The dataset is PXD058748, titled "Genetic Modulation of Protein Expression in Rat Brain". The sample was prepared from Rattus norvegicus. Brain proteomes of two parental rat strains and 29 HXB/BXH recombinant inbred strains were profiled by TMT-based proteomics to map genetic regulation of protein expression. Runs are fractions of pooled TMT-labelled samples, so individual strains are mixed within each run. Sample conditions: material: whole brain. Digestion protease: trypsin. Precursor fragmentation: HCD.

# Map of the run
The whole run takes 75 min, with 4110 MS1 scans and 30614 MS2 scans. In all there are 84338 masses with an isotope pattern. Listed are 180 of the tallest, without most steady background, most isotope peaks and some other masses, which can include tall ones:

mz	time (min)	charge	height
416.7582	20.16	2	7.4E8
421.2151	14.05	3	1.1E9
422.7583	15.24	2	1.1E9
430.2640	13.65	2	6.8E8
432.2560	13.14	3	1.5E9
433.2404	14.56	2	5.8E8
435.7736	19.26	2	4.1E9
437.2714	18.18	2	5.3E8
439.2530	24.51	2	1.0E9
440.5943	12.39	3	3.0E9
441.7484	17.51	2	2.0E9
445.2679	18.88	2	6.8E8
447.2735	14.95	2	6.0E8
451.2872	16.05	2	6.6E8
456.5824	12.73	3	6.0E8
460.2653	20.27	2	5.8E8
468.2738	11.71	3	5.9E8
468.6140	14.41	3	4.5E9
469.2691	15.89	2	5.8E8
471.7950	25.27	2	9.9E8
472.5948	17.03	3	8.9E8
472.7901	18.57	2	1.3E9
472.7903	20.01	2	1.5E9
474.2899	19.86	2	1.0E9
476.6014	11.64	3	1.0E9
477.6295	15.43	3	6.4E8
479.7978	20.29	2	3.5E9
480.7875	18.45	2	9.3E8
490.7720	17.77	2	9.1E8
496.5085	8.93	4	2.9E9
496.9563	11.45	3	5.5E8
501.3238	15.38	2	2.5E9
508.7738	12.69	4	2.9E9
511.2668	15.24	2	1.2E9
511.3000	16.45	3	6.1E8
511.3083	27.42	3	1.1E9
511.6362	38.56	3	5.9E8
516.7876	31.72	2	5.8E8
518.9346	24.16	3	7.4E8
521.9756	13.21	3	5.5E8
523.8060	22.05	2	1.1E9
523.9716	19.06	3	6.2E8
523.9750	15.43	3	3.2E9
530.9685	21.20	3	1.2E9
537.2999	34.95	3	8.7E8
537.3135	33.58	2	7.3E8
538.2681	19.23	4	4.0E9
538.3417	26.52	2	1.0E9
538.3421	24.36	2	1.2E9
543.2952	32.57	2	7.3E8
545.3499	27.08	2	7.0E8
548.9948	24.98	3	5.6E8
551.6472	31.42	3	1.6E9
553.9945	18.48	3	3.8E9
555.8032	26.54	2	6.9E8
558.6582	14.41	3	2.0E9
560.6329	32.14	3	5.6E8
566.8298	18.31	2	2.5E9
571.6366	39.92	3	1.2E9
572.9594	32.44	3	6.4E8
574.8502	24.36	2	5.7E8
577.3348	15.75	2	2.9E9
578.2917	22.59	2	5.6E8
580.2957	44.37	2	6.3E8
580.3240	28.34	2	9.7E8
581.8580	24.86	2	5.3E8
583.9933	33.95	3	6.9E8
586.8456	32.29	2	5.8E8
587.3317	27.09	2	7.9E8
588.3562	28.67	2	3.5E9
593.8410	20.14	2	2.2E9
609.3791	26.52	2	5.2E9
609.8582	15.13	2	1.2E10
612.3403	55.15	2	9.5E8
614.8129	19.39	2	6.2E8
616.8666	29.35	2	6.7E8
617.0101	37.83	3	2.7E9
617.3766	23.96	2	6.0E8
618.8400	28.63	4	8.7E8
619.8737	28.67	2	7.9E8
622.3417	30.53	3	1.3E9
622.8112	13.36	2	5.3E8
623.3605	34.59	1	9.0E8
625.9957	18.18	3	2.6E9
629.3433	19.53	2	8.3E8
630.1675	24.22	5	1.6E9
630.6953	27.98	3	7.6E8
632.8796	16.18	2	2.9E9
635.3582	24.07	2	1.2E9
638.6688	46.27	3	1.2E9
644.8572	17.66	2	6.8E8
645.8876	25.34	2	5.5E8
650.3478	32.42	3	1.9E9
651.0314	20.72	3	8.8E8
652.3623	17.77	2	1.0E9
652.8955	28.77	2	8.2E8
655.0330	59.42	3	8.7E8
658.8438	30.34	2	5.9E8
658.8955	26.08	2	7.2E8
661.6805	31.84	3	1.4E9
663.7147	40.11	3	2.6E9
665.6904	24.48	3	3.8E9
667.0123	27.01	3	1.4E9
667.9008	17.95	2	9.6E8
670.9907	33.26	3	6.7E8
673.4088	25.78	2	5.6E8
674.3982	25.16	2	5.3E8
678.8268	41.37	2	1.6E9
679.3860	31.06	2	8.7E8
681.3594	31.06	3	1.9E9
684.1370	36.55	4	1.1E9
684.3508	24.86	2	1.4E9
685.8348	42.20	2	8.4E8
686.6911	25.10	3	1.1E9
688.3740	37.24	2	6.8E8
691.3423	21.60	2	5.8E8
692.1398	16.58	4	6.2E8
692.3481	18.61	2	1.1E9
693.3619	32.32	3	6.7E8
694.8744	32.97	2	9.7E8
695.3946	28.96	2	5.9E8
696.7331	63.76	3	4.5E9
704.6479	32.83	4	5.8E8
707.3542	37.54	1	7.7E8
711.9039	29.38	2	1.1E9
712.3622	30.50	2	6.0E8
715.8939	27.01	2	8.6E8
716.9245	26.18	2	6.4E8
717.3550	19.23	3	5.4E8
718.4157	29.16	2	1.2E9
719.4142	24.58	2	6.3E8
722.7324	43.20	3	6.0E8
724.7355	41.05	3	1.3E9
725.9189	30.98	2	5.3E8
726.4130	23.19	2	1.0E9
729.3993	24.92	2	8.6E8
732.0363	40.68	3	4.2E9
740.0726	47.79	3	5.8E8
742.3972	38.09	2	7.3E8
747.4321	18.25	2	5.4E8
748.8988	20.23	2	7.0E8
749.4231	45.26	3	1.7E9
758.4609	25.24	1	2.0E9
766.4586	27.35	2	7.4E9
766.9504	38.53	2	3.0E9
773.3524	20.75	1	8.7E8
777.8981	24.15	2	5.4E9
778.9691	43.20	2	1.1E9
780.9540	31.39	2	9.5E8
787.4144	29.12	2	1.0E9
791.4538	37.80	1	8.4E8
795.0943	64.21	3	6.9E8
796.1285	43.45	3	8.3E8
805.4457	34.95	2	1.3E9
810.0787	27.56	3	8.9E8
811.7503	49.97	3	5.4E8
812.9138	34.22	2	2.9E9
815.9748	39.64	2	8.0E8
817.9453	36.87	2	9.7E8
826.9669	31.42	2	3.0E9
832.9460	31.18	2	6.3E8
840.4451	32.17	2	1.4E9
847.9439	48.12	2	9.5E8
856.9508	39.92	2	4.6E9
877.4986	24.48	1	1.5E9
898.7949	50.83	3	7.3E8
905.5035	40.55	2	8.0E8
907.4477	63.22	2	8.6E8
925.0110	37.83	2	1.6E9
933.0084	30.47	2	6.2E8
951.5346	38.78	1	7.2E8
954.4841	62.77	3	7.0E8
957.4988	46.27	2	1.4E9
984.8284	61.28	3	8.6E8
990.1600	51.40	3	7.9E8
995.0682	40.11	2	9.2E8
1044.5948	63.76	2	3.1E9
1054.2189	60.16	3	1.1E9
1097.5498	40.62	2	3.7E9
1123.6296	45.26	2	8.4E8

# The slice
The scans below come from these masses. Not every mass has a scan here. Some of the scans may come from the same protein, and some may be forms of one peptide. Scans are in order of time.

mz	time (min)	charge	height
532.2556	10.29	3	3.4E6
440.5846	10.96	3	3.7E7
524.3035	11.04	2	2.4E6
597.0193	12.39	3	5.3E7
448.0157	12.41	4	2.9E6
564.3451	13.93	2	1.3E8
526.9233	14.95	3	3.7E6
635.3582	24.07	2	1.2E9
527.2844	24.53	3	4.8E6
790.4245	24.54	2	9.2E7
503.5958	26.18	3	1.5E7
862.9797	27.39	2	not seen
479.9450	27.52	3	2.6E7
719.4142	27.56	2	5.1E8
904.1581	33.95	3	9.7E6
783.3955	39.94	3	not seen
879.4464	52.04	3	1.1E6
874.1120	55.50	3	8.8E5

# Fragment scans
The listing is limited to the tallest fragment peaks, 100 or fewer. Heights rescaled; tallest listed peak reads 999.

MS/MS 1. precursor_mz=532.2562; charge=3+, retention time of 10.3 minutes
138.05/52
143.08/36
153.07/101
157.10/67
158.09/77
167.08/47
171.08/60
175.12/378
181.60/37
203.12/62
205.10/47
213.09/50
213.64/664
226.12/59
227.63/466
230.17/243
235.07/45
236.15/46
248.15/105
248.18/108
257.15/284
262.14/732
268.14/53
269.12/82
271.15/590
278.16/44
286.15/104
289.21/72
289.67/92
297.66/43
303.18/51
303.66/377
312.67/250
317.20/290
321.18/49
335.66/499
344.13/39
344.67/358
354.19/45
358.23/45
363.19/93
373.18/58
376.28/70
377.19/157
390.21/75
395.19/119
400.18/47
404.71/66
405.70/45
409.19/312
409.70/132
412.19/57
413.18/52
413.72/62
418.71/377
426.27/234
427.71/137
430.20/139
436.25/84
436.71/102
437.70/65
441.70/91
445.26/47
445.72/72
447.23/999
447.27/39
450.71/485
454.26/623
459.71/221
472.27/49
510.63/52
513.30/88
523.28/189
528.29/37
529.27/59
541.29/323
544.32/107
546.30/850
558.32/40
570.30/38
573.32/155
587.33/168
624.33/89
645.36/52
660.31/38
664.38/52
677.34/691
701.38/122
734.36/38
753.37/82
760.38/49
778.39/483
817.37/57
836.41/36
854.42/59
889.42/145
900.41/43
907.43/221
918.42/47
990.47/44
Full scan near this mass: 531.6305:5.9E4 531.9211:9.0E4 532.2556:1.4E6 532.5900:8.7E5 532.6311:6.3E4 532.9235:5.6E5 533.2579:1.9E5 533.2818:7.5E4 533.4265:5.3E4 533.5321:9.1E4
Fragment ions: [(175.12, "y1"), (303.18, "y2"), (390.21, "y3"), (447.23, "y4"), (546.30, "y5"), (677.34, "y6"), (778.39, "y7"), (907.43, "y8"), (317.20, "b1"), (454.26, "b2"), (227.63, "b2^2"), (541.29, "b3"), (271.15, "b3^2"), (344.67, "b4^2"), (817.37, "b5"), (409.19, "b5^2"), (918.42, "b6"), (459.71, "b6^2"), (158.09, "y1-NH3"), (286.15, "y2-NH3"), (373.18, "y3-NH3"), (430.20, "y4-NH3"), (528.29, "y5-H2O"), (529.27, "y5-NH3"), (660.31, "y6-NH3"), (760.38, "y7-H2O"), (889.42, "y8-H2O"), (990.47, "y9-CH4SO"), (436.25, "b2-H2O"), (523.28, "b3-H2O"), (262.14, "b3-H2O^2"), (624.33, "b4-CH4SO"), (335.66, "b4-H2O^2"), (753.37, "b5-CH4SO"), (400.18, "b5-H2O^2"), (854.42, "b6-CH4SO"), (900.41, "b6-H2O"), (450.71, "b6-H2O^2"), (289.21, "a1"), (426.27, "a2"), (513.30, "a3"), (157.10, "internal VG"), (235.07, "internal SM[Oxidation]"), (230.17, "whole tag")]
Sequences that fit:
1) [TMT6plex]-SHSM[Oxidation]ETMVGSQR, secure
Source protein: RAP1 GTPase activating protein 2 (Rap1gap2, A0A8I6AMZ1)

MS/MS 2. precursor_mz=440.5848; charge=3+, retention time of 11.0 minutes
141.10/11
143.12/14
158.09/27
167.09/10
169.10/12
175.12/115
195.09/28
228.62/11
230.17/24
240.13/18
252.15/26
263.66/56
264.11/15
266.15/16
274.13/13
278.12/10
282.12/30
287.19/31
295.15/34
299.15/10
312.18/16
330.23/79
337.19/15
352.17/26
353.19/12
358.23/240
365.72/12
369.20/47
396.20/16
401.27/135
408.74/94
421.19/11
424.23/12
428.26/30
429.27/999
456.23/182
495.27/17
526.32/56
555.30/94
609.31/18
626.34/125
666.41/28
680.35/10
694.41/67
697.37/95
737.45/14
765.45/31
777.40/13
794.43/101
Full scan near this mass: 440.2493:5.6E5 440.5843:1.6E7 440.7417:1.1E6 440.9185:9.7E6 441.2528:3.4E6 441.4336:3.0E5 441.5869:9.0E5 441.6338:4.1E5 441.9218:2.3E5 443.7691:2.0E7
Fragment ions: [(175.12, "y1"), (312.18, "y2"), (369.20, "y3"), (456.23, "y4"), (228.62, "y4^2"), (555.30, "y5"), (626.34, "y6"), (697.37, "y7"), (794.43, "y8"), (287.19, "b1"), (358.23, "b2"), (429.27, "b3"), (526.32, "b4"), (694.41, "b6"), (765.45, "b7"), (158.09, "y1-NH3"), (295.15, "y2-NH3"), (352.17, "y3-NH3"), (609.31, "y6-NH3"), (680.35, "y7-NH3"), (777.40, "y8-NH3"), (330.23, "a2"), (401.27, "a3"), (666.41, "a6"), (737.45, "a7"), (141.10, "internal AP-CO"), (167.09, "internal GH-CO"), (169.10, "internal AP"), (195.09, "internal GH"), (240.13, "internal AAP"), (264.11, "internal SGH-H2O"), (266.15, "internal APP"), (282.12, "internal SGH"), (337.19, "internal AAPP"), (230.17, "whole tag")]
Sequences that fit:
1) [TMT6plex]-GAAPPAAVSGHR, secure
Source protein: Microtubule-associated protein 1A (Map1a, P34926)

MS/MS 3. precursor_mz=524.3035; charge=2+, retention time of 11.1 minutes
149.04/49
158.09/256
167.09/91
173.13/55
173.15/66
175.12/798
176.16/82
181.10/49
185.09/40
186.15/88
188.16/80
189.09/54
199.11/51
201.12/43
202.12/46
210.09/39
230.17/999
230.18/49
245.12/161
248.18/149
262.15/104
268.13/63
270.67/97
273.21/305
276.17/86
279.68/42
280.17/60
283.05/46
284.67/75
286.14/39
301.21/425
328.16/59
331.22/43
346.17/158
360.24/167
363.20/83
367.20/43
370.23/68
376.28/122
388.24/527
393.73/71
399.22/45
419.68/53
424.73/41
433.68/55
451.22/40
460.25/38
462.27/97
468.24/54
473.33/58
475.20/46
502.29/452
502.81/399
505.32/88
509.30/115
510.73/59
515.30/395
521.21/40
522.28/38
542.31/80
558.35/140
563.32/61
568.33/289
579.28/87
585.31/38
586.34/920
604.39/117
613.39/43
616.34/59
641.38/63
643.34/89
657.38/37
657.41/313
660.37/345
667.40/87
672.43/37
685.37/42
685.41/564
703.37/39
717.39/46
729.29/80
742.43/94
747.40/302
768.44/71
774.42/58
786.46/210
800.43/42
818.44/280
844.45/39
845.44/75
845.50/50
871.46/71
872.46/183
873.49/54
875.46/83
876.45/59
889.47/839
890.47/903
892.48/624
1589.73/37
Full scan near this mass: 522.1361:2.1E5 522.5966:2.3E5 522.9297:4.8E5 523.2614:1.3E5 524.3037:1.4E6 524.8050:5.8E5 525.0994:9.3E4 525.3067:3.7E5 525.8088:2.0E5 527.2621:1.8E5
Fragment ions: [(175.12, "y1"), (262.15, "y2"), (363.20, "y3"), (462.27, "y4"), (563.32, "y5"), (660.37, "y6"), (747.40, "y7"), (301.21, "b1"), (388.24, "b2"), (586.34, "b4"), (685.41, "b5"), (786.46, "b6"), (873.49, "b7"), (158.09, "y1-NH3"), (245.12, "y2-NH3"), (346.17, "y3-NH3"), (643.34, "y6-NH3"), (370.23, "b2-H2O"), (568.33, "b4-H2O"), (667.40, "b5-H2O"), (768.44, "b6-H2O"), (273.21, "a1"), (360.24, "a2"), (558.35, "a4"), (657.41, "a5"), (845.50, "a7"), (515.30, "prec-H2O^2"), (173.13, "internal TV-CO"), (181.10, "internal PT-H2O"), (185.09, "internal SP"), (189.09, "internal TS"), (199.11, "internal PT"), (201.12, "internal TV"), (268.13, "internal SPT-H2O"), (286.14, "internal SPT"), (399.22, "internal PTVT"), (230.17, "whole tag")]
Sequences that fit:
1) [TMT6plex]-ASPTVTSR, secure
Source protein: Complex III subunit 9 (Uqcr10, A0A9K3Y7E2)

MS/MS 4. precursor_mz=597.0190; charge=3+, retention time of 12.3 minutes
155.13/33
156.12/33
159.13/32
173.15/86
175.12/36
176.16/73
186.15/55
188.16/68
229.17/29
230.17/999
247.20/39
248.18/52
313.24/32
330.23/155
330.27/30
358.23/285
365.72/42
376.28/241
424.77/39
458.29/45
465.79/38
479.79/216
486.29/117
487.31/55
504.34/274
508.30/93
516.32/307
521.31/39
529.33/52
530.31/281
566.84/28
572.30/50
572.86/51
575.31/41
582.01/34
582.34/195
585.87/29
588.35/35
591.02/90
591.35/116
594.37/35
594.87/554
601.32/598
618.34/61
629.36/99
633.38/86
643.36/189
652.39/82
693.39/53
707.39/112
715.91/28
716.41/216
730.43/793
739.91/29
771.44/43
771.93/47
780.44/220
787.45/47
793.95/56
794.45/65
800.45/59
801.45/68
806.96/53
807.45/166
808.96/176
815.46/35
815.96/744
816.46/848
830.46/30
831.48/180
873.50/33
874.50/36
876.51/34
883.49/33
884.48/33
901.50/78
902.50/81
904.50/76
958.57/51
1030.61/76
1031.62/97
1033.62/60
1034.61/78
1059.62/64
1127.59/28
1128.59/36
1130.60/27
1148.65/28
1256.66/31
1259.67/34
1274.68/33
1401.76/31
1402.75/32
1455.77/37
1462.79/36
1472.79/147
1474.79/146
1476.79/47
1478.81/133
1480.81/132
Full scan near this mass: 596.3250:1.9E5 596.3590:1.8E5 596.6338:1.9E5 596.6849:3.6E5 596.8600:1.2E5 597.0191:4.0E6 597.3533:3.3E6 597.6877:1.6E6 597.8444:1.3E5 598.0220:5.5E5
Fragment ions: [(376.28, "y1"), (504.34, "y2"), (633.38, "y3"), (730.43, "y4"), (365.72, "y4^2"), (831.48, "y5"), (594.87, "y6^2"), (652.39, "y7^2"), (716.41, "y8^2"), (358.23, "b1"), (486.29, "b2"), (601.32, "b3"), (958.57, "b4"), (479.79, "b4^2"), (1059.62, "b5"), (530.31, "b5^2"), (643.36, "b7^2"), (707.39, "b8^2"), (487.31, "y2-NH3"), (585.87, "y6-H2O^2"), (521.31, "b5-H2O^2"), (330.23, "a1"), (458.29, "a2"), (591.02, "prec-H2O^3"), (591.35, "prec-NH3^3"), (230.17, "whole tag")]
Sequences that fit:
1) [TMT6plex]-QQDK[TMT6plex]TPEQK[TMT6plex], secure
Source protein: Microtubule-associated protein 1A (Map1a, P34926)

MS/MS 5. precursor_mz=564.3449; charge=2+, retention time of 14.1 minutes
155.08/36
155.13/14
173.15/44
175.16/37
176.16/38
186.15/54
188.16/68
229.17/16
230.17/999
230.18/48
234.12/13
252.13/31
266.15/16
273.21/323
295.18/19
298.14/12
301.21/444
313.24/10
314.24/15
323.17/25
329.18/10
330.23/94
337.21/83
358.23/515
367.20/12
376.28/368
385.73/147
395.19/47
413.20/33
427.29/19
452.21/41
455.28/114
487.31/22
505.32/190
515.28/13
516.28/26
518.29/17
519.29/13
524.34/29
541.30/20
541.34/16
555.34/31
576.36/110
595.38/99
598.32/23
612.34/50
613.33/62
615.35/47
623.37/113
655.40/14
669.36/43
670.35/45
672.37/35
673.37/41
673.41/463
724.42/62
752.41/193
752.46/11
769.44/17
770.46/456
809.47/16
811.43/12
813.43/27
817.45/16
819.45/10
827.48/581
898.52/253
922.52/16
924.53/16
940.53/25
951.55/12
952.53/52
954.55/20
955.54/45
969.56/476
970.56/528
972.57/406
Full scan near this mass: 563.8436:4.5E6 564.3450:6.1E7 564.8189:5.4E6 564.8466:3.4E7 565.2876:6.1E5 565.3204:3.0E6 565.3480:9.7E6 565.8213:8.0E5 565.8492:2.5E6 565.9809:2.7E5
Fragment ions: [(376.28, "y1"), (505.32, "y2"), (576.36, "y3"), (673.41, "y4"), (337.21, "y4^2"), (770.46, "y5"), (385.73, "y5^2"), (827.48, "y6"), (301.21, "b1"), (358.23, "b2"), (455.28, "b3"), (623.37, "b5"), (752.41, "b6"), (487.31, "y2-H2O"), (655.40, "y4-H2O"), (809.47, "y6-H2O"), (273.21, "a1"), (330.23, "a2"), (427.29, "a3"), (595.38, "a5"), (724.42, "a6"), (555.34, "prec-H2O^2"), (155.08, "internal GP"), (252.13, "internal GPP"), (266.15, "internal PPA"), (298.14, "internal PAE"), (323.17, "internal GPPA"), (395.19, "internal PPAE"), (230.17, "whole tag")]
Sequences that fit:
1) [TMT6plex]-AGPPAEK[TMT6plex], secure
Source protein: Microtubule-associated protein 1A (Map1a, P34926)

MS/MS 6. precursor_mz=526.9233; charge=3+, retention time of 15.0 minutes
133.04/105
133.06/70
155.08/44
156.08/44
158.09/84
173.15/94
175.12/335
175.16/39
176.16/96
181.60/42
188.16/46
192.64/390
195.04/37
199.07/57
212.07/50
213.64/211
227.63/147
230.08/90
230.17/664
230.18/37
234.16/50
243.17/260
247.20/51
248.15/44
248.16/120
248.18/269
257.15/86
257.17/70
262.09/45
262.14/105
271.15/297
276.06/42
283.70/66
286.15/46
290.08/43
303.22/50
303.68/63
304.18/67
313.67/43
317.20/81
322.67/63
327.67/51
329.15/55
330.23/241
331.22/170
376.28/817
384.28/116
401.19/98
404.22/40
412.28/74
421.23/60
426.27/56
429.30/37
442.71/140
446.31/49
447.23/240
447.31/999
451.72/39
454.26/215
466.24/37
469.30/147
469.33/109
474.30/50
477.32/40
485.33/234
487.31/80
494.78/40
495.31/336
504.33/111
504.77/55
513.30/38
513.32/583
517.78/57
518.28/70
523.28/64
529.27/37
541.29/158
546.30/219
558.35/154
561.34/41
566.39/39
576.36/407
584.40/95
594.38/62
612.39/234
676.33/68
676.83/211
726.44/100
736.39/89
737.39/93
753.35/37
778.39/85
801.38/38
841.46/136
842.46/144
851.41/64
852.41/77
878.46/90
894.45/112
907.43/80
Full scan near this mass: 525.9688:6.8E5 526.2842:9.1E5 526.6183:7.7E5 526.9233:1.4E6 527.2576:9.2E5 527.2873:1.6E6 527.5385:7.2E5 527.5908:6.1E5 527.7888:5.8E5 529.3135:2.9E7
Relative to scan 1, the neutral mass is about 16.00 Da lighter. Shared peaks include scan 1's b2^2, b3, b3^2, y1, y4, y5, y7 and y8. Moved by the same mass, divided by the ion's charge: scan 1's b5 to 801.38, b5^2 to 401.19, b6^2 to 451.72.
Fragment ions: [(175.12, "y1"), (447.23, "y4"), (546.30, "y5"), (778.39, "y7"), (907.43, "y8"), (317.20, "b1"), (454.26, "b2"), (227.63, "b2^2"), (541.29, "b3"), (271.15, "b3^2"), (801.38, "b5"), (401.19, "b5^2"), (451.72, "b6^2"), (158.09, "y1-NH3"), (286.15, "y2-NH3"), (529.27, "y5-NH3"), (523.28, "b3-H2O"), (262.14, "b3-H2O^2"), (327.67, "b4-H2O^2"), (442.71, "b6-H2O^2"), (426.27, "a2"), (513.30, "a3"), (230.17, "whole tag")]
Sequences that fit:
1) [TMT6plex]-SHSMETMVGSQR, secure
Source protein: RAP1 GTPase activating protein 2 (Rap1gap2, A0A8I6AMZ1)

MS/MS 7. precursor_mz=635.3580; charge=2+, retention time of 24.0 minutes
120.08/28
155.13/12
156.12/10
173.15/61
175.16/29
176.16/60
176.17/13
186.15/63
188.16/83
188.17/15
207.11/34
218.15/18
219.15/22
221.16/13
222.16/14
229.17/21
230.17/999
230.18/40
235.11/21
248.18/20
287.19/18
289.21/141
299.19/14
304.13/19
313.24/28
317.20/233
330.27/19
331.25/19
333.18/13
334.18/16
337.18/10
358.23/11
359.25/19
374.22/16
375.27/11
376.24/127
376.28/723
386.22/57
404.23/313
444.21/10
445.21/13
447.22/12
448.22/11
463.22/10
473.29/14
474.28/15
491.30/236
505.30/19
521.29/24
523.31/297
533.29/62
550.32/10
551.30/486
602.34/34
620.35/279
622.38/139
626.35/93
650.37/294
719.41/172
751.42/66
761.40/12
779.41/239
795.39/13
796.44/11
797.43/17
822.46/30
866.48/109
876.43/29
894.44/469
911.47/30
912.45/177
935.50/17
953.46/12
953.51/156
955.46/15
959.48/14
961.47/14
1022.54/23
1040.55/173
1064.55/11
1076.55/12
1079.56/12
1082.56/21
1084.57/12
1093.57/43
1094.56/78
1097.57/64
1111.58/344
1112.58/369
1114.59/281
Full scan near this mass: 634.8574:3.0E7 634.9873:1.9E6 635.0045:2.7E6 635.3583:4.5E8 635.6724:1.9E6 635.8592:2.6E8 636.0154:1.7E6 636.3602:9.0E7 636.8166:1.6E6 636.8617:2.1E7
Fragment ions: [(376.28, "y1"), (491.30, "y2"), (620.35, "y3"), (719.41, "y4"), (866.48, "y5"), (953.51, "y6"), (317.20, "b1"), (404.23, "b2"), (551.30, "b3"), (650.37, "b4"), (779.41, "b5"), (894.44, "b6"), (359.25, "y1-NH3"), (473.29, "y2-H2O"), (474.28, "y2-NH3"), (602.34, "y3-H2O"), (935.50, "y6-H2O"), (386.22, "b2-H2O"), (533.29, "b3-H2O"), (761.40, "b5-H2O"), (876.43, "b6-H2O"), (289.21, "a1"), (376.24, "a2"), (523.31, "a3"), (622.38, "a4"), (751.42, "a5"), (626.35, "prec-H2O^2"), (207.11, "internal SF-CO"), (235.11, "internal SF"), (334.18, "internal SFV"), (463.22, "internal SFVE"), (120.08, "imm F"), (230.17, "whole tag")]
Sequences that fit:
1) [TMT6plex]-SSFVEDK[TMT6plex], secure
Source protein: Microtubule-associated protein 1A (Map1a, P34926)

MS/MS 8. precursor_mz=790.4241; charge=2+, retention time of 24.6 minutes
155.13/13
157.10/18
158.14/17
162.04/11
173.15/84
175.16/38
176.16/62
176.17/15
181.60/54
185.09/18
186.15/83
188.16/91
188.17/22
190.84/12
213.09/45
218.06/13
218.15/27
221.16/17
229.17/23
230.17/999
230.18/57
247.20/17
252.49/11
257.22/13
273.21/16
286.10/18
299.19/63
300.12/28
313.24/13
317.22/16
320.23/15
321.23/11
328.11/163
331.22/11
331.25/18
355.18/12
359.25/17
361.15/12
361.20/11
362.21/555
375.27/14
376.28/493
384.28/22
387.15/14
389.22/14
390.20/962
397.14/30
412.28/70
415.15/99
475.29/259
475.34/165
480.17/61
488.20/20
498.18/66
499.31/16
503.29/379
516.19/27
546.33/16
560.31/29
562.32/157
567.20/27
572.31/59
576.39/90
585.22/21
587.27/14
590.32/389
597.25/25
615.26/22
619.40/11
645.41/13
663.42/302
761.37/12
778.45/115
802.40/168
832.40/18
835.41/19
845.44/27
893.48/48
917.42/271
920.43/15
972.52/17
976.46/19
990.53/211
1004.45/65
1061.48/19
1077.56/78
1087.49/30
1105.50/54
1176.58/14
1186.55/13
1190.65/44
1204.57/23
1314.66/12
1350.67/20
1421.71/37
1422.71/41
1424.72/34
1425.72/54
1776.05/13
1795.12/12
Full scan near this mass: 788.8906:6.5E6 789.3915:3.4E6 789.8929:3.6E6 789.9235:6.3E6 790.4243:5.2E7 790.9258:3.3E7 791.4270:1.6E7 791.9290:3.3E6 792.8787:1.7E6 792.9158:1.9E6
Fragment ions: [(376.28, "y1"), (475.34, "y2"), (576.39, "y3"), (663.42, "y4"), (778.45, "y5"), (893.48, "y6"), (990.53, "y7"), (1077.56, "y8"), (1190.65, "y9"), (390.20, "b1"), (503.29, "b2"), (590.32, "b3"), (802.40, "b5"), (917.42, "b6"), (1004.45, "b7"), (1105.50, "b8"), (1204.57, "b9"), (359.25, "y1-NH3"), (645.41, "y4-H2O"), (972.52, "y7-H2O"), (572.31, "b3-H2O"), (1087.49, "b8-H2O"), (1186.55, "b9-H2O"), (362.21, "a1"), (475.29, "a2"), (562.32, "a3"), (976.46, "a7"), (1176.58, "a9"), (157.10, "internal SP-CO"), (185.09, "internal SP"), (213.09, "internal PD"), (300.12, "internal SPD"), (328.11, "internal PDD"), (415.15, "internal SPDD"), (516.19, "internal PDDST"), (615.26, "internal PDDSTV"), (230.17, "whole tag")]
Sequences that fit:
1) [TMT6plex]-C[Carbamidomethyl]LSPDDSTVK[TMT6plex], secure
Source protein: Microtubule-associated protein 1A (Map1a, P34926)

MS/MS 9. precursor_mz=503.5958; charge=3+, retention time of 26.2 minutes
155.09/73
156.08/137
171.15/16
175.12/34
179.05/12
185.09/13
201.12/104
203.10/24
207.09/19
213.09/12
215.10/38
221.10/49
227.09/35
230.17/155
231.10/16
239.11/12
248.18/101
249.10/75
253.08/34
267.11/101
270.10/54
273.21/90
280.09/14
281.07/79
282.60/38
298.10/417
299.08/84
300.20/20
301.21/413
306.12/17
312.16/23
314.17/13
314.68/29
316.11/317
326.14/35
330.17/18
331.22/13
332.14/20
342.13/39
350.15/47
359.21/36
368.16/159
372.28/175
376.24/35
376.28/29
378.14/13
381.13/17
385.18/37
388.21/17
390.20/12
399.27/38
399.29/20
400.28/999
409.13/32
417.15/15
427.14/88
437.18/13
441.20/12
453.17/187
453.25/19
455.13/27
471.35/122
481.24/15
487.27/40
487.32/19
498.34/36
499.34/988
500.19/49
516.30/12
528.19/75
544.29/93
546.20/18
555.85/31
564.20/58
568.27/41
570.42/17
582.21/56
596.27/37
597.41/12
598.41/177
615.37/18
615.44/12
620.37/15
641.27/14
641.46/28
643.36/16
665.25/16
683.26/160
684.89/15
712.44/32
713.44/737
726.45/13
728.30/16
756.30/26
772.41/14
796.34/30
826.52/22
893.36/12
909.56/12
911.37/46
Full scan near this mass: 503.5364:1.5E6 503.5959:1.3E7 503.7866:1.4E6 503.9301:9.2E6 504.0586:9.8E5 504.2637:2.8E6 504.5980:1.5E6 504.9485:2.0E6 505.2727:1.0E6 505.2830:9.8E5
Fragment ions: [(156.08, "y1"), (316.11, "y2"), (453.17, "y3"), (227.09, "y3^2"), (582.21, "y4"), (683.26, "y5"), (342.13, "y5^2"), (796.34, "y6"), (911.37, "y7"), (301.21, "b1"), (400.28, "b2"), (499.34, "b3"), (598.41, "b4"), (713.44, "b5"), (826.52, "b6"), (298.10, "y2-H2O"), (564.20, "y4-H2O"), (282.60, "y4-H2O^2"), (665.25, "y5-H2O"), (893.36, "y7-H2O"), (909.56, "b7-H2O"), (273.21, "a1"), (372.28, "a2"), (471.35, "a3"), (570.42, "a4"), (203.10, "internal TE-CO"), (213.09, "internal TE-H2O"), (215.10, "internal VD"), (231.10, "internal TE"), (239.11, "internal EH-CO"), (249.10, "internal EH-H2O"), (267.11, "internal EH"), (312.16, "internal DIT-H2O"), (314.17, "internal VVD"), (330.17, "internal DIT"), (350.15, "internal TEH-H2O"), (368.16, "internal TEH"), (409.13, "internal EHC[Carbamidomethyl]-H2O"), (427.14, "internal EHC[Carbamidomethyl]"), (481.24, "internal ITEH"), (528.19, "internal TEHC[Carbamidomethyl]"), (230.17, "whole tag")]
Sequences that fit:
1) [TMT6plex]-AVVVDITEHC[Carbamidomethyl]H, secure
Source protein: High affinity copper uptake protein 1 (Slc31a1, Q9JK41)

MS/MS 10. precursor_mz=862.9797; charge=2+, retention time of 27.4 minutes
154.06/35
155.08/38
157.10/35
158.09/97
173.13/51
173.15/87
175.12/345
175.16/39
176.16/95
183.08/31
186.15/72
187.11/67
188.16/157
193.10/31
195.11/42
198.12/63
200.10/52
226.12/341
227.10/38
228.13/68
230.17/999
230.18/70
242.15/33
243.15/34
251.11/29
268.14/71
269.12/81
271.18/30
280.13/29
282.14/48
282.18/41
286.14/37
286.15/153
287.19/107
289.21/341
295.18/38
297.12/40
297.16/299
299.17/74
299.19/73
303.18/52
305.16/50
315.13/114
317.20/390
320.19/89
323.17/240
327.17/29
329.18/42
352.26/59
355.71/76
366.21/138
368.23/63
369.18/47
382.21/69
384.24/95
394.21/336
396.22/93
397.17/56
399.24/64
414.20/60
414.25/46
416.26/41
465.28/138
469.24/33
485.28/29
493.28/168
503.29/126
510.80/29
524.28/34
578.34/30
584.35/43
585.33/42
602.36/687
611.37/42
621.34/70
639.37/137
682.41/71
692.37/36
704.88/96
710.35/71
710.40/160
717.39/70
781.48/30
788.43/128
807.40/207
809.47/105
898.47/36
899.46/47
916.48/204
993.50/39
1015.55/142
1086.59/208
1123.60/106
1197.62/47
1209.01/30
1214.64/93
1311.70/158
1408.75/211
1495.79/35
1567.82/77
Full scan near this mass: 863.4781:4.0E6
Fragment ions: [(175.12, "y1"), (303.18, "y2"), (416.26, "y3"), (503.29, "y4"), (602.36, "y5"), (717.39, "y6"), (788.43, "y7"), (916.48, "y8"), (1015.55, "y9"), (1086.59, "y10"), (1214.64, "y11"), (1311.70, "y12"), (1408.75, "y13"), (704.88, "y13^2"), (317.20, "b1"), (414.25, "b2"), (639.37, "b4"), (710.40, "b5"), (809.47, "b6"), (1123.60, "b9"), (158.09, "y1-NH3"), (286.15, "y2-NH3"), (399.24, "y3-NH3"), (485.28, "y4-H2O"), (584.35, "y5-H2O"), (585.33, "y5-NH3"), (898.47, "y8-H2O"), (899.46, "y8-NH3"), (1197.62, "y11-NH3"), (289.21, "a1"), (611.37, "a4"), (682.41, "a5"), (781.48, "a6"), (187.11, "internal VS"), (195.11, "internal PP"), (198.12, "internal PQ-CO"), (200.10, "internal QA"), (226.12, "internal PQ"), (228.13, "internal VQ"), (242.15, "internal LQ"), (286.14, "internal ADV"), (297.16, "internal PQA"), (299.17, "internal QAV"), (315.13, "internal QAD"), (323.17, "internal PPQ"), (329.18, "internal SLQ"), (394.21, "internal PPQA"), (396.22, "internal PQAV"), (414.20, "internal VQAD"), (493.28, "internal PPQAV"), (524.28, "internal PQAVQ"), (621.34, "internal PPQAVQ"), (230.17, "whole tag")]
Sequences that fit:
1) [TMT6plex]-SPPQAVQADVSLQR, secure
Source protein: Receptor-type tyrosine-protein phosphatase-like N (Ptprn, Q63259)

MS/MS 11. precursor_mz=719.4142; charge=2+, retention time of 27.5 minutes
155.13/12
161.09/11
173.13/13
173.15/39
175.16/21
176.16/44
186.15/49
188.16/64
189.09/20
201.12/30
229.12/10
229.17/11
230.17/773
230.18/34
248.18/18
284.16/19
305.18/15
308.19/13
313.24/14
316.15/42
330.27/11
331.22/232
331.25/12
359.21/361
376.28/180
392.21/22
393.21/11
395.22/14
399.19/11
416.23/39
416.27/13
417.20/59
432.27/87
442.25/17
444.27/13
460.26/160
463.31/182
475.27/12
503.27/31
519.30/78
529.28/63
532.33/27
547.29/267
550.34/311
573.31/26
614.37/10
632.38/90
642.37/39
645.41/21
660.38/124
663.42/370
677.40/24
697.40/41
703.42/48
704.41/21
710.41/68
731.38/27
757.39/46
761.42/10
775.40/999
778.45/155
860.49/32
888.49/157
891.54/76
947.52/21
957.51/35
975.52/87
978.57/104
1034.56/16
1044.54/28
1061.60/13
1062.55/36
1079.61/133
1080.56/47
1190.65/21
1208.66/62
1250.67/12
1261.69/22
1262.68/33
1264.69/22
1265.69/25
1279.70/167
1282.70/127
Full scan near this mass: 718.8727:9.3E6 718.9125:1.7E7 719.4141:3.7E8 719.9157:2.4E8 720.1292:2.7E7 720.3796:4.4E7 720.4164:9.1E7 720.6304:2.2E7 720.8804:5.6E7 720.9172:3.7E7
Fragment ions: [(376.28, "y1"), (463.31, "y2"), (550.34, "y3"), (663.42, "y4"), (778.45, "y5"), (891.54, "y6"), (978.57, "y7"), (1079.61, "y8"), (359.21, "b1"), (460.26, "b2"), (547.29, "b3"), (660.38, "b4"), (775.40, "b5"), (888.49, "b6"), (975.52, "b7"), (1062.55, "b8"), (532.33, "y3-H2O"), (645.41, "y4-H2O"), (761.42, "y5-NH3"), (1061.60, "y8-H2O"), (442.25, "b2-H2O"), (529.28, "b3-H2O"), (642.37, "b4-H2O"), (757.39, "b5-H2O"), (957.51, "b7-H2O"), (1044.54, "b8-H2O"), (331.22, "a1"), (432.27, "a2"), (519.30, "a3"), (632.38, "a4"), (860.49, "a6"), (947.52, "a7"), (1034.56, "a8"), (710.41, "prec-H2O^2"), (161.09, "internal TS-CO"), (173.13, "internal SL-CO"), (189.09, "internal TS"), (201.12, "internal SL"), (229.12, "internal LD"), (316.15, "internal SLD"), (417.20, "internal TSLD"), (230.17, "whole tag")]
Sequences that fit:
1) [TMT6plex]-ETSLDISSK[TMT6plex], secure
Source protein: Microtubule-associated protein 1A (Map1a, P34926)

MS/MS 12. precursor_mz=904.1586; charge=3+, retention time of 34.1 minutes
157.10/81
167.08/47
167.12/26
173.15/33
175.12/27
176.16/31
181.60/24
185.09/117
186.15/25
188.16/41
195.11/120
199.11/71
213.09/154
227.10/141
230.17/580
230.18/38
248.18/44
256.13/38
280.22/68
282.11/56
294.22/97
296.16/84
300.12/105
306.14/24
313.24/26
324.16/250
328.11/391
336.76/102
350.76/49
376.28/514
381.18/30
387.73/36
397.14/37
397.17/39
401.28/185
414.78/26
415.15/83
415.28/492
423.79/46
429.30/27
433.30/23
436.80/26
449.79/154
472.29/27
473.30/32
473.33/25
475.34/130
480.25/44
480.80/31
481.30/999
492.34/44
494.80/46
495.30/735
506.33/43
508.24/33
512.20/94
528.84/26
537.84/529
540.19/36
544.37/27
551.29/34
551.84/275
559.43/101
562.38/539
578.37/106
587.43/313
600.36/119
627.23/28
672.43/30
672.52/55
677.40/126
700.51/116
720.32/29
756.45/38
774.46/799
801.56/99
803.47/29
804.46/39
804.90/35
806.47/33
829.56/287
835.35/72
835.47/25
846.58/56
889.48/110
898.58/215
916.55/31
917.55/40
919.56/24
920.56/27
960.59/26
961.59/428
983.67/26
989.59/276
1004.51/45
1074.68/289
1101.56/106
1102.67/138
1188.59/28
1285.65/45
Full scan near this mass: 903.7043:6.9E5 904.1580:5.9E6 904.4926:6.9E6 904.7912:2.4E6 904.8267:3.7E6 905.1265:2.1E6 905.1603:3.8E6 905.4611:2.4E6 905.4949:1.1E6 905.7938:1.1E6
Fragment ions: [(376.28, "y1"), (475.34, "y2"), (562.38, "y3"), (677.40, "y4"), (774.46, "y5"), (387.73, "y5^2"), (889.48, "y6"), (1004.51, "y7"), (1101.56, "y8"), (551.29, "y8^2"), (1188.59, "y9"), (1285.65, "y10"), (804.90, "y13^2"), (587.43, "b1"), (294.22, "b1^2"), (700.51, "b2"), (350.76, "b2^2"), (829.56, "b3"), (415.28, "b3^2"), (989.59, "b4"), (495.30, "b4^2"), (1102.67, "b5"), (551.84, "b5^2"), (600.36, "b6^2"), (544.37, "y3-H2O"), (756.45, "y5-H2O"), (559.43, "a1"), (672.52, "a2"), (801.56, "a3"), (961.59, "a4"), (1074.68, "a5"), (157.10, "internal PS-CO"), (167.08, "internal PS-H2O"), (167.12, "internal PP-CO"), (185.09, "internal PS"), (195.11, "internal PP"), (199.11, "internal PE-CO"), (213.09, "internal PD"), (227.10, "internal PE"), (282.11, "internal SPD-H2O"), (300.12, "internal SPD"), (306.14, "internal PPE-H2O"), (324.16, "internal PPE"), (328.11, "internal PDD"), (397.17, "internal PSPD"), (415.15, "internal SPDD"), (508.24, "internal PPEPS"), (512.20, "internal PSPDD"), (540.19, "internal PDDPD"), (627.23, "internal PDDPDS"), (230.17, "whole tag")]
Sequences that fit:
1) [TMT6plex]-K[TMT6plex]LEC[Carbamidomethyl]LPPEPSPDDPDSVK[TMT6plex], secure
Source protein: FAS-associated factor 2 (rCG_24095, A6KAX8)

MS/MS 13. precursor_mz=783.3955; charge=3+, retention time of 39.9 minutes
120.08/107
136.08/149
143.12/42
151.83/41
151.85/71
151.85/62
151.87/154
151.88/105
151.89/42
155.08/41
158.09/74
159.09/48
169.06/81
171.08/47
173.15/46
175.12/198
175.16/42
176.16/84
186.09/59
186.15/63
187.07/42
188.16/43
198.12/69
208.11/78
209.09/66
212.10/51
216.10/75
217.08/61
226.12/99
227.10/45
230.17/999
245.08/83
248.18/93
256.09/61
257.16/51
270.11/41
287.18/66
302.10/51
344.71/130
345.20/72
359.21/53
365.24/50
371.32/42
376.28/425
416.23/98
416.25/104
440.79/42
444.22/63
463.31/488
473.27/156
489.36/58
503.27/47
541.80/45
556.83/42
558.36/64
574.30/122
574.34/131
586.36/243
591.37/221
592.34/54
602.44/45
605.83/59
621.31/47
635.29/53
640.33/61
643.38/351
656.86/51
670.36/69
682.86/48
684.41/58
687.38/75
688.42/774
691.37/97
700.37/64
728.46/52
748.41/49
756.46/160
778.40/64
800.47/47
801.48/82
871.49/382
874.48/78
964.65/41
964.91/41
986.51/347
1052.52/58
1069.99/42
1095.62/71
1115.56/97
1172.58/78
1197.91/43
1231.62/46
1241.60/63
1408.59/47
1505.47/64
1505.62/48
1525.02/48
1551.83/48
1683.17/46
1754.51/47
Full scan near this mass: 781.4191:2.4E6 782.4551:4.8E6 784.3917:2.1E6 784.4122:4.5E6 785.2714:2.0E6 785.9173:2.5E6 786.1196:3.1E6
Fragment ions: [(376.28, "y1"), (463.31, "y2"), (591.37, "y3"), (688.42, "y4"), (344.71, "y4^2"), (874.48, "y6"), (416.25, "b1"), (473.27, "b2"), (586.36, "b3"), (643.38, "b4"), (756.46, "b5"), (871.49, "b6"), (986.51, "b7"), (1115.56, "b8"), (1172.58, "b9"), (574.34, "y3-NH3"), (287.18, "y3-H2O^2"), (1241.60, "b10-H2O"), (558.36, "a3"), (728.46, "a5"), (158.09, "internal QG-CO"), (169.06, "internal EG-H2O"), (186.09, "internal QG"), (187.07, "internal EG"), (198.12, "internal PQ-CO"), (209.09, "internal EP-H2O"), (216.10, "internal SQ"), (217.08, "internal DE-CO"), (226.12, "internal PQ"), (227.10, "internal EP"), (245.08, "internal DE"), (302.10, "internal DEG"), (159.09, "imm W"), (230.17, "whole tag")]
Sequences that fit:
1) [TMT6plex]-WGLGLDDEGSSQGEPQSK[TMT6plex], secure
Source protein: Histone lysine acetyltransferase CREBBP (Crebbp, Q6JHU9)
Likely co-fragmented peptide: [TMT6plex]-GESAILVENTK[TMT6plex]EEVIVR, charge 3, m/z 782.12; its peaks: y1 175.12, b2 416.23, b3 503.27, b4 574.30, b5 687.38, b6 800.47

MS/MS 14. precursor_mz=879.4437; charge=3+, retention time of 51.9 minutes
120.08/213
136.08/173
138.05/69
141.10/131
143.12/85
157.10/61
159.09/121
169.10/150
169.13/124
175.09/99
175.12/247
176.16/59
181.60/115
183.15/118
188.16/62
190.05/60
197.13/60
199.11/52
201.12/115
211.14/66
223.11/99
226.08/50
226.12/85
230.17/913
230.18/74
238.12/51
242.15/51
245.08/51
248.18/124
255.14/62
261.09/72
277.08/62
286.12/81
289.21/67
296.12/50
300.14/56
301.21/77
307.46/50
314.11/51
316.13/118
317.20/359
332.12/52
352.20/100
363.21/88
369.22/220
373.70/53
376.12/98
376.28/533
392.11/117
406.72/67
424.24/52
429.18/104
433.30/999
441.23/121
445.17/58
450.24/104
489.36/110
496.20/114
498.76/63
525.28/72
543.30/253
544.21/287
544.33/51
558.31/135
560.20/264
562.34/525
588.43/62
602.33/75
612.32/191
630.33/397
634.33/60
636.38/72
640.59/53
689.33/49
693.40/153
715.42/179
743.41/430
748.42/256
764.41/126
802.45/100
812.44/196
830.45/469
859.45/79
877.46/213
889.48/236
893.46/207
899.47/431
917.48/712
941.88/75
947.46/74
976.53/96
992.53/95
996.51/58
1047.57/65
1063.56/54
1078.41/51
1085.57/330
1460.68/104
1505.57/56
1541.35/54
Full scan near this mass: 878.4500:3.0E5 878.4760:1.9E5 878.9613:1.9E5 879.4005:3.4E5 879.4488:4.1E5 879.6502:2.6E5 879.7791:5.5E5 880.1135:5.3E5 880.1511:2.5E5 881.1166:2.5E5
Fragment ions: [(376.28, "y1"), (433.30, "y2"), (562.34, "y3"), (748.42, "y4"), (877.46, "y5"), (976.53, "y6"), (1047.57, "y7"), (947.46, "y15^2"), (317.20, "b1"), (543.30, "b3"), (630.33, "b4"), (743.41, "b5"), (830.45, "b6"), (917.48, "b7"), (1085.57, "b9"), (544.33, "y3-H2O"), (859.45, "y5-H2O"), (612.32, "b4-H2O"), (812.44, "b6-H2O"), (899.47, "b7-H2O"), (996.51, "b8-H2O"), (289.21, "a1"), (602.33, "a4"), (715.42, "a5"), (802.45, "a6"), (889.48, "a7"), (141.10, "internal PA-CO"), (169.10, "internal PA"), (201.12, "internal SL"), (245.08, "internal ED"), (277.08, "internal M[Oxidation]E"), (316.13, "internal EW"), (392.11, "internal M[Oxidation]ED"), (445.17, "internal EWE"), (560.20, "internal PAM[Oxidation]ED"), (159.09, "imm W"), (230.17, "whole tag")]
Sequences that fit:
1) [TMT6plex]-SPESLSSPAM[Oxidation]EDLAVEWEGK[TMT6plex], secure
Source protein: Microtubule-associated protein 1A (Map1a, P34926)

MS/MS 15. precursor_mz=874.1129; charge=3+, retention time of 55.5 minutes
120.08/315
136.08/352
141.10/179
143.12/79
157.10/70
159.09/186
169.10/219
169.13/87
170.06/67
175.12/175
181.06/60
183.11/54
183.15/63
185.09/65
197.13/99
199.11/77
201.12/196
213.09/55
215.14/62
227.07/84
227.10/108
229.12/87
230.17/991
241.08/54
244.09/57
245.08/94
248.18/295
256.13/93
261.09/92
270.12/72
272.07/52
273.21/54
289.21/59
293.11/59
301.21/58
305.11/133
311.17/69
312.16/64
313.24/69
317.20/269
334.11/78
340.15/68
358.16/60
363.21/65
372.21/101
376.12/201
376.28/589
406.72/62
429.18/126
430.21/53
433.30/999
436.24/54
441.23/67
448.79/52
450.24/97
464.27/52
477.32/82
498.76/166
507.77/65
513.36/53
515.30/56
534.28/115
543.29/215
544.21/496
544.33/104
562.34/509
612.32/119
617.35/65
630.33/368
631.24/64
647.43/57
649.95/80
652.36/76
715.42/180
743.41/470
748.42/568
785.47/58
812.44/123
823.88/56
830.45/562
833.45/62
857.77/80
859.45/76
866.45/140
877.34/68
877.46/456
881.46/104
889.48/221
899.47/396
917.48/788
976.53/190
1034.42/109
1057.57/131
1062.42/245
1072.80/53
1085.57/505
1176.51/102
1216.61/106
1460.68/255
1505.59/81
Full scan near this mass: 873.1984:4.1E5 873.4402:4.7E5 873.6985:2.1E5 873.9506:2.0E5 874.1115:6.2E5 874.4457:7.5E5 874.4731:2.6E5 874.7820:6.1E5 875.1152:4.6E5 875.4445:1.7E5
Compared with scan 14, the neutral mass is about 15.99 Da lighter. Shared peaks include that scan's b7, b9, y1, y2, y3, y4, y5 and y6.
Fragment ions: [(376.28, "y1"), (433.30, "y2"), (562.34, "y3"), (748.42, "y4"), (877.46, "y5"), (976.53, "y6"), (317.20, "b1"), (543.29, "b3"), (630.33, "b4"), (743.41, "b5"), (830.45, "b6"), (917.48, "b7"), (1085.57, "b9"), (1216.61, "b10"), (1460.68, "b12"), (544.33, "y3-H2O"), (859.45, "y5-H2O"), (612.32, "b4-H2O"), (812.44, "b6-H2O"), (899.47, "b7-H2O"), (289.21, "a1"), (515.30, "a3"), (715.42, "a5"), (889.48, "a7"), (1057.57, "a9"), (141.10, "internal PA-CO"), (157.10, "internal SP-CO"), (169.10, "internal PA"), (183.11, "internal SL-H2O"), (185.09, "internal SP"), (199.11, "internal PE-CO"), (201.12, "internal SL"), (227.07, "internal ED-H2O"), (227.10, "internal PE"), (229.12, "internal DL"), (245.08, "internal ED"), (256.13, "internal SPA"), (261.09, "internal ME"), (340.15, "internal EDL-H2O"), (358.16, "internal EDL"), (376.12, "internal MED"), (429.18, "internal PAME"), (544.21, "internal PAMED"), (159.09, "imm W"), (230.17, "whole tag")]
Sequences that fit:
1) [TMT6plex]-SPESLSSPAMEDLAVEWEGK[TMT6plex], secure
Source protein: Microtubule-associated protein 1A (Map1a, P34926)

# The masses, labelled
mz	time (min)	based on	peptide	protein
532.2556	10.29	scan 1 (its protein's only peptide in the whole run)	[TMT6plex]-SHSM[Oxidation]ETMVGSQR	Rap1gap2 (rests on one peptide)
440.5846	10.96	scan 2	[TMT6plex]-GAAPPAAVSGHR	Map1a
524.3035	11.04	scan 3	[TMT6plex]-ASPTVTSR	Uqcr10
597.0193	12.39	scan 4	[TMT6plex]-QQDK[TMT6plex]TPEQK[TMT6plex]	Map1a
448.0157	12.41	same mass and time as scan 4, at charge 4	[TMT6plex]-QQDK[TMT6plex]TPEQK[TMT6plex]	Map1a
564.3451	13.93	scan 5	[TMT6plex]-AGPPAEK[TMT6plex]	Map1a
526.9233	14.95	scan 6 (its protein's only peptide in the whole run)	[TMT6plex]-SHSMETMVGSQR	Rap1gap2 (rests on one peptide)
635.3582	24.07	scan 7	[TMT6plex]-SSFVEDK[TMT6plex]	Map1a
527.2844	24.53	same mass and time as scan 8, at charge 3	[TMT6plex]-C[Carbamidomethyl]LSPDDSTVK[TMT6plex]	Map1a
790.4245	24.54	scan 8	[TMT6plex]-C[Carbamidomethyl]LSPDDSTVK[TMT6plex]	Map1a
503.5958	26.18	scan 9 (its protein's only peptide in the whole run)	[TMT6plex]-AVVVDITEHC[Carbamidomethyl]H	Slc31a1 (rests on one peptide)
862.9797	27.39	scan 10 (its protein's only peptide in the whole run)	[TMT6plex]-SPPQAVQADVSLQR	Ptprn (rests on one peptide)
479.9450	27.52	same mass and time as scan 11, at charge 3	[TMT6plex]-ETSLDISSK[TMT6plex]	Map1a
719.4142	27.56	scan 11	[TMT6plex]-ETSLDISSK[TMT6plex]	Map1a
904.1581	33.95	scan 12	[TMT6plex]-K[TMT6plex]LEC[Carbamidomethyl]LPPEPSPDDPDSVK[TMT6plex]	FAS-associated factor 2 (A6KAX8)
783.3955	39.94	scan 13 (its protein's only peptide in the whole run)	[TMT6plex]-WGLGLDDEGSSQGEPQSK[TMT6plex]	Crebbp (rests on one peptide)
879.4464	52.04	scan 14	[TMT6plex]-SPESLSSPAM[Oxidation]EDLAVEWEGK[TMT6plex]	Map1a
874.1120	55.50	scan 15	[TMT6plex]-SPESLSSPAMEDLAVEWEGK[TMT6plex]	Map1a

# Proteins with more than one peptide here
- Scans 2, 4, 5, 7, 8, 11, 14 and 15: 7 peptides of Microtubule-associated protein 1A (Map1a, P34926). These scans cover residues 510-521, 978-987, 1195-1203, 1301-1320, 1371-1379, 1412-1418 and 1549-1555 of its 2774 residues.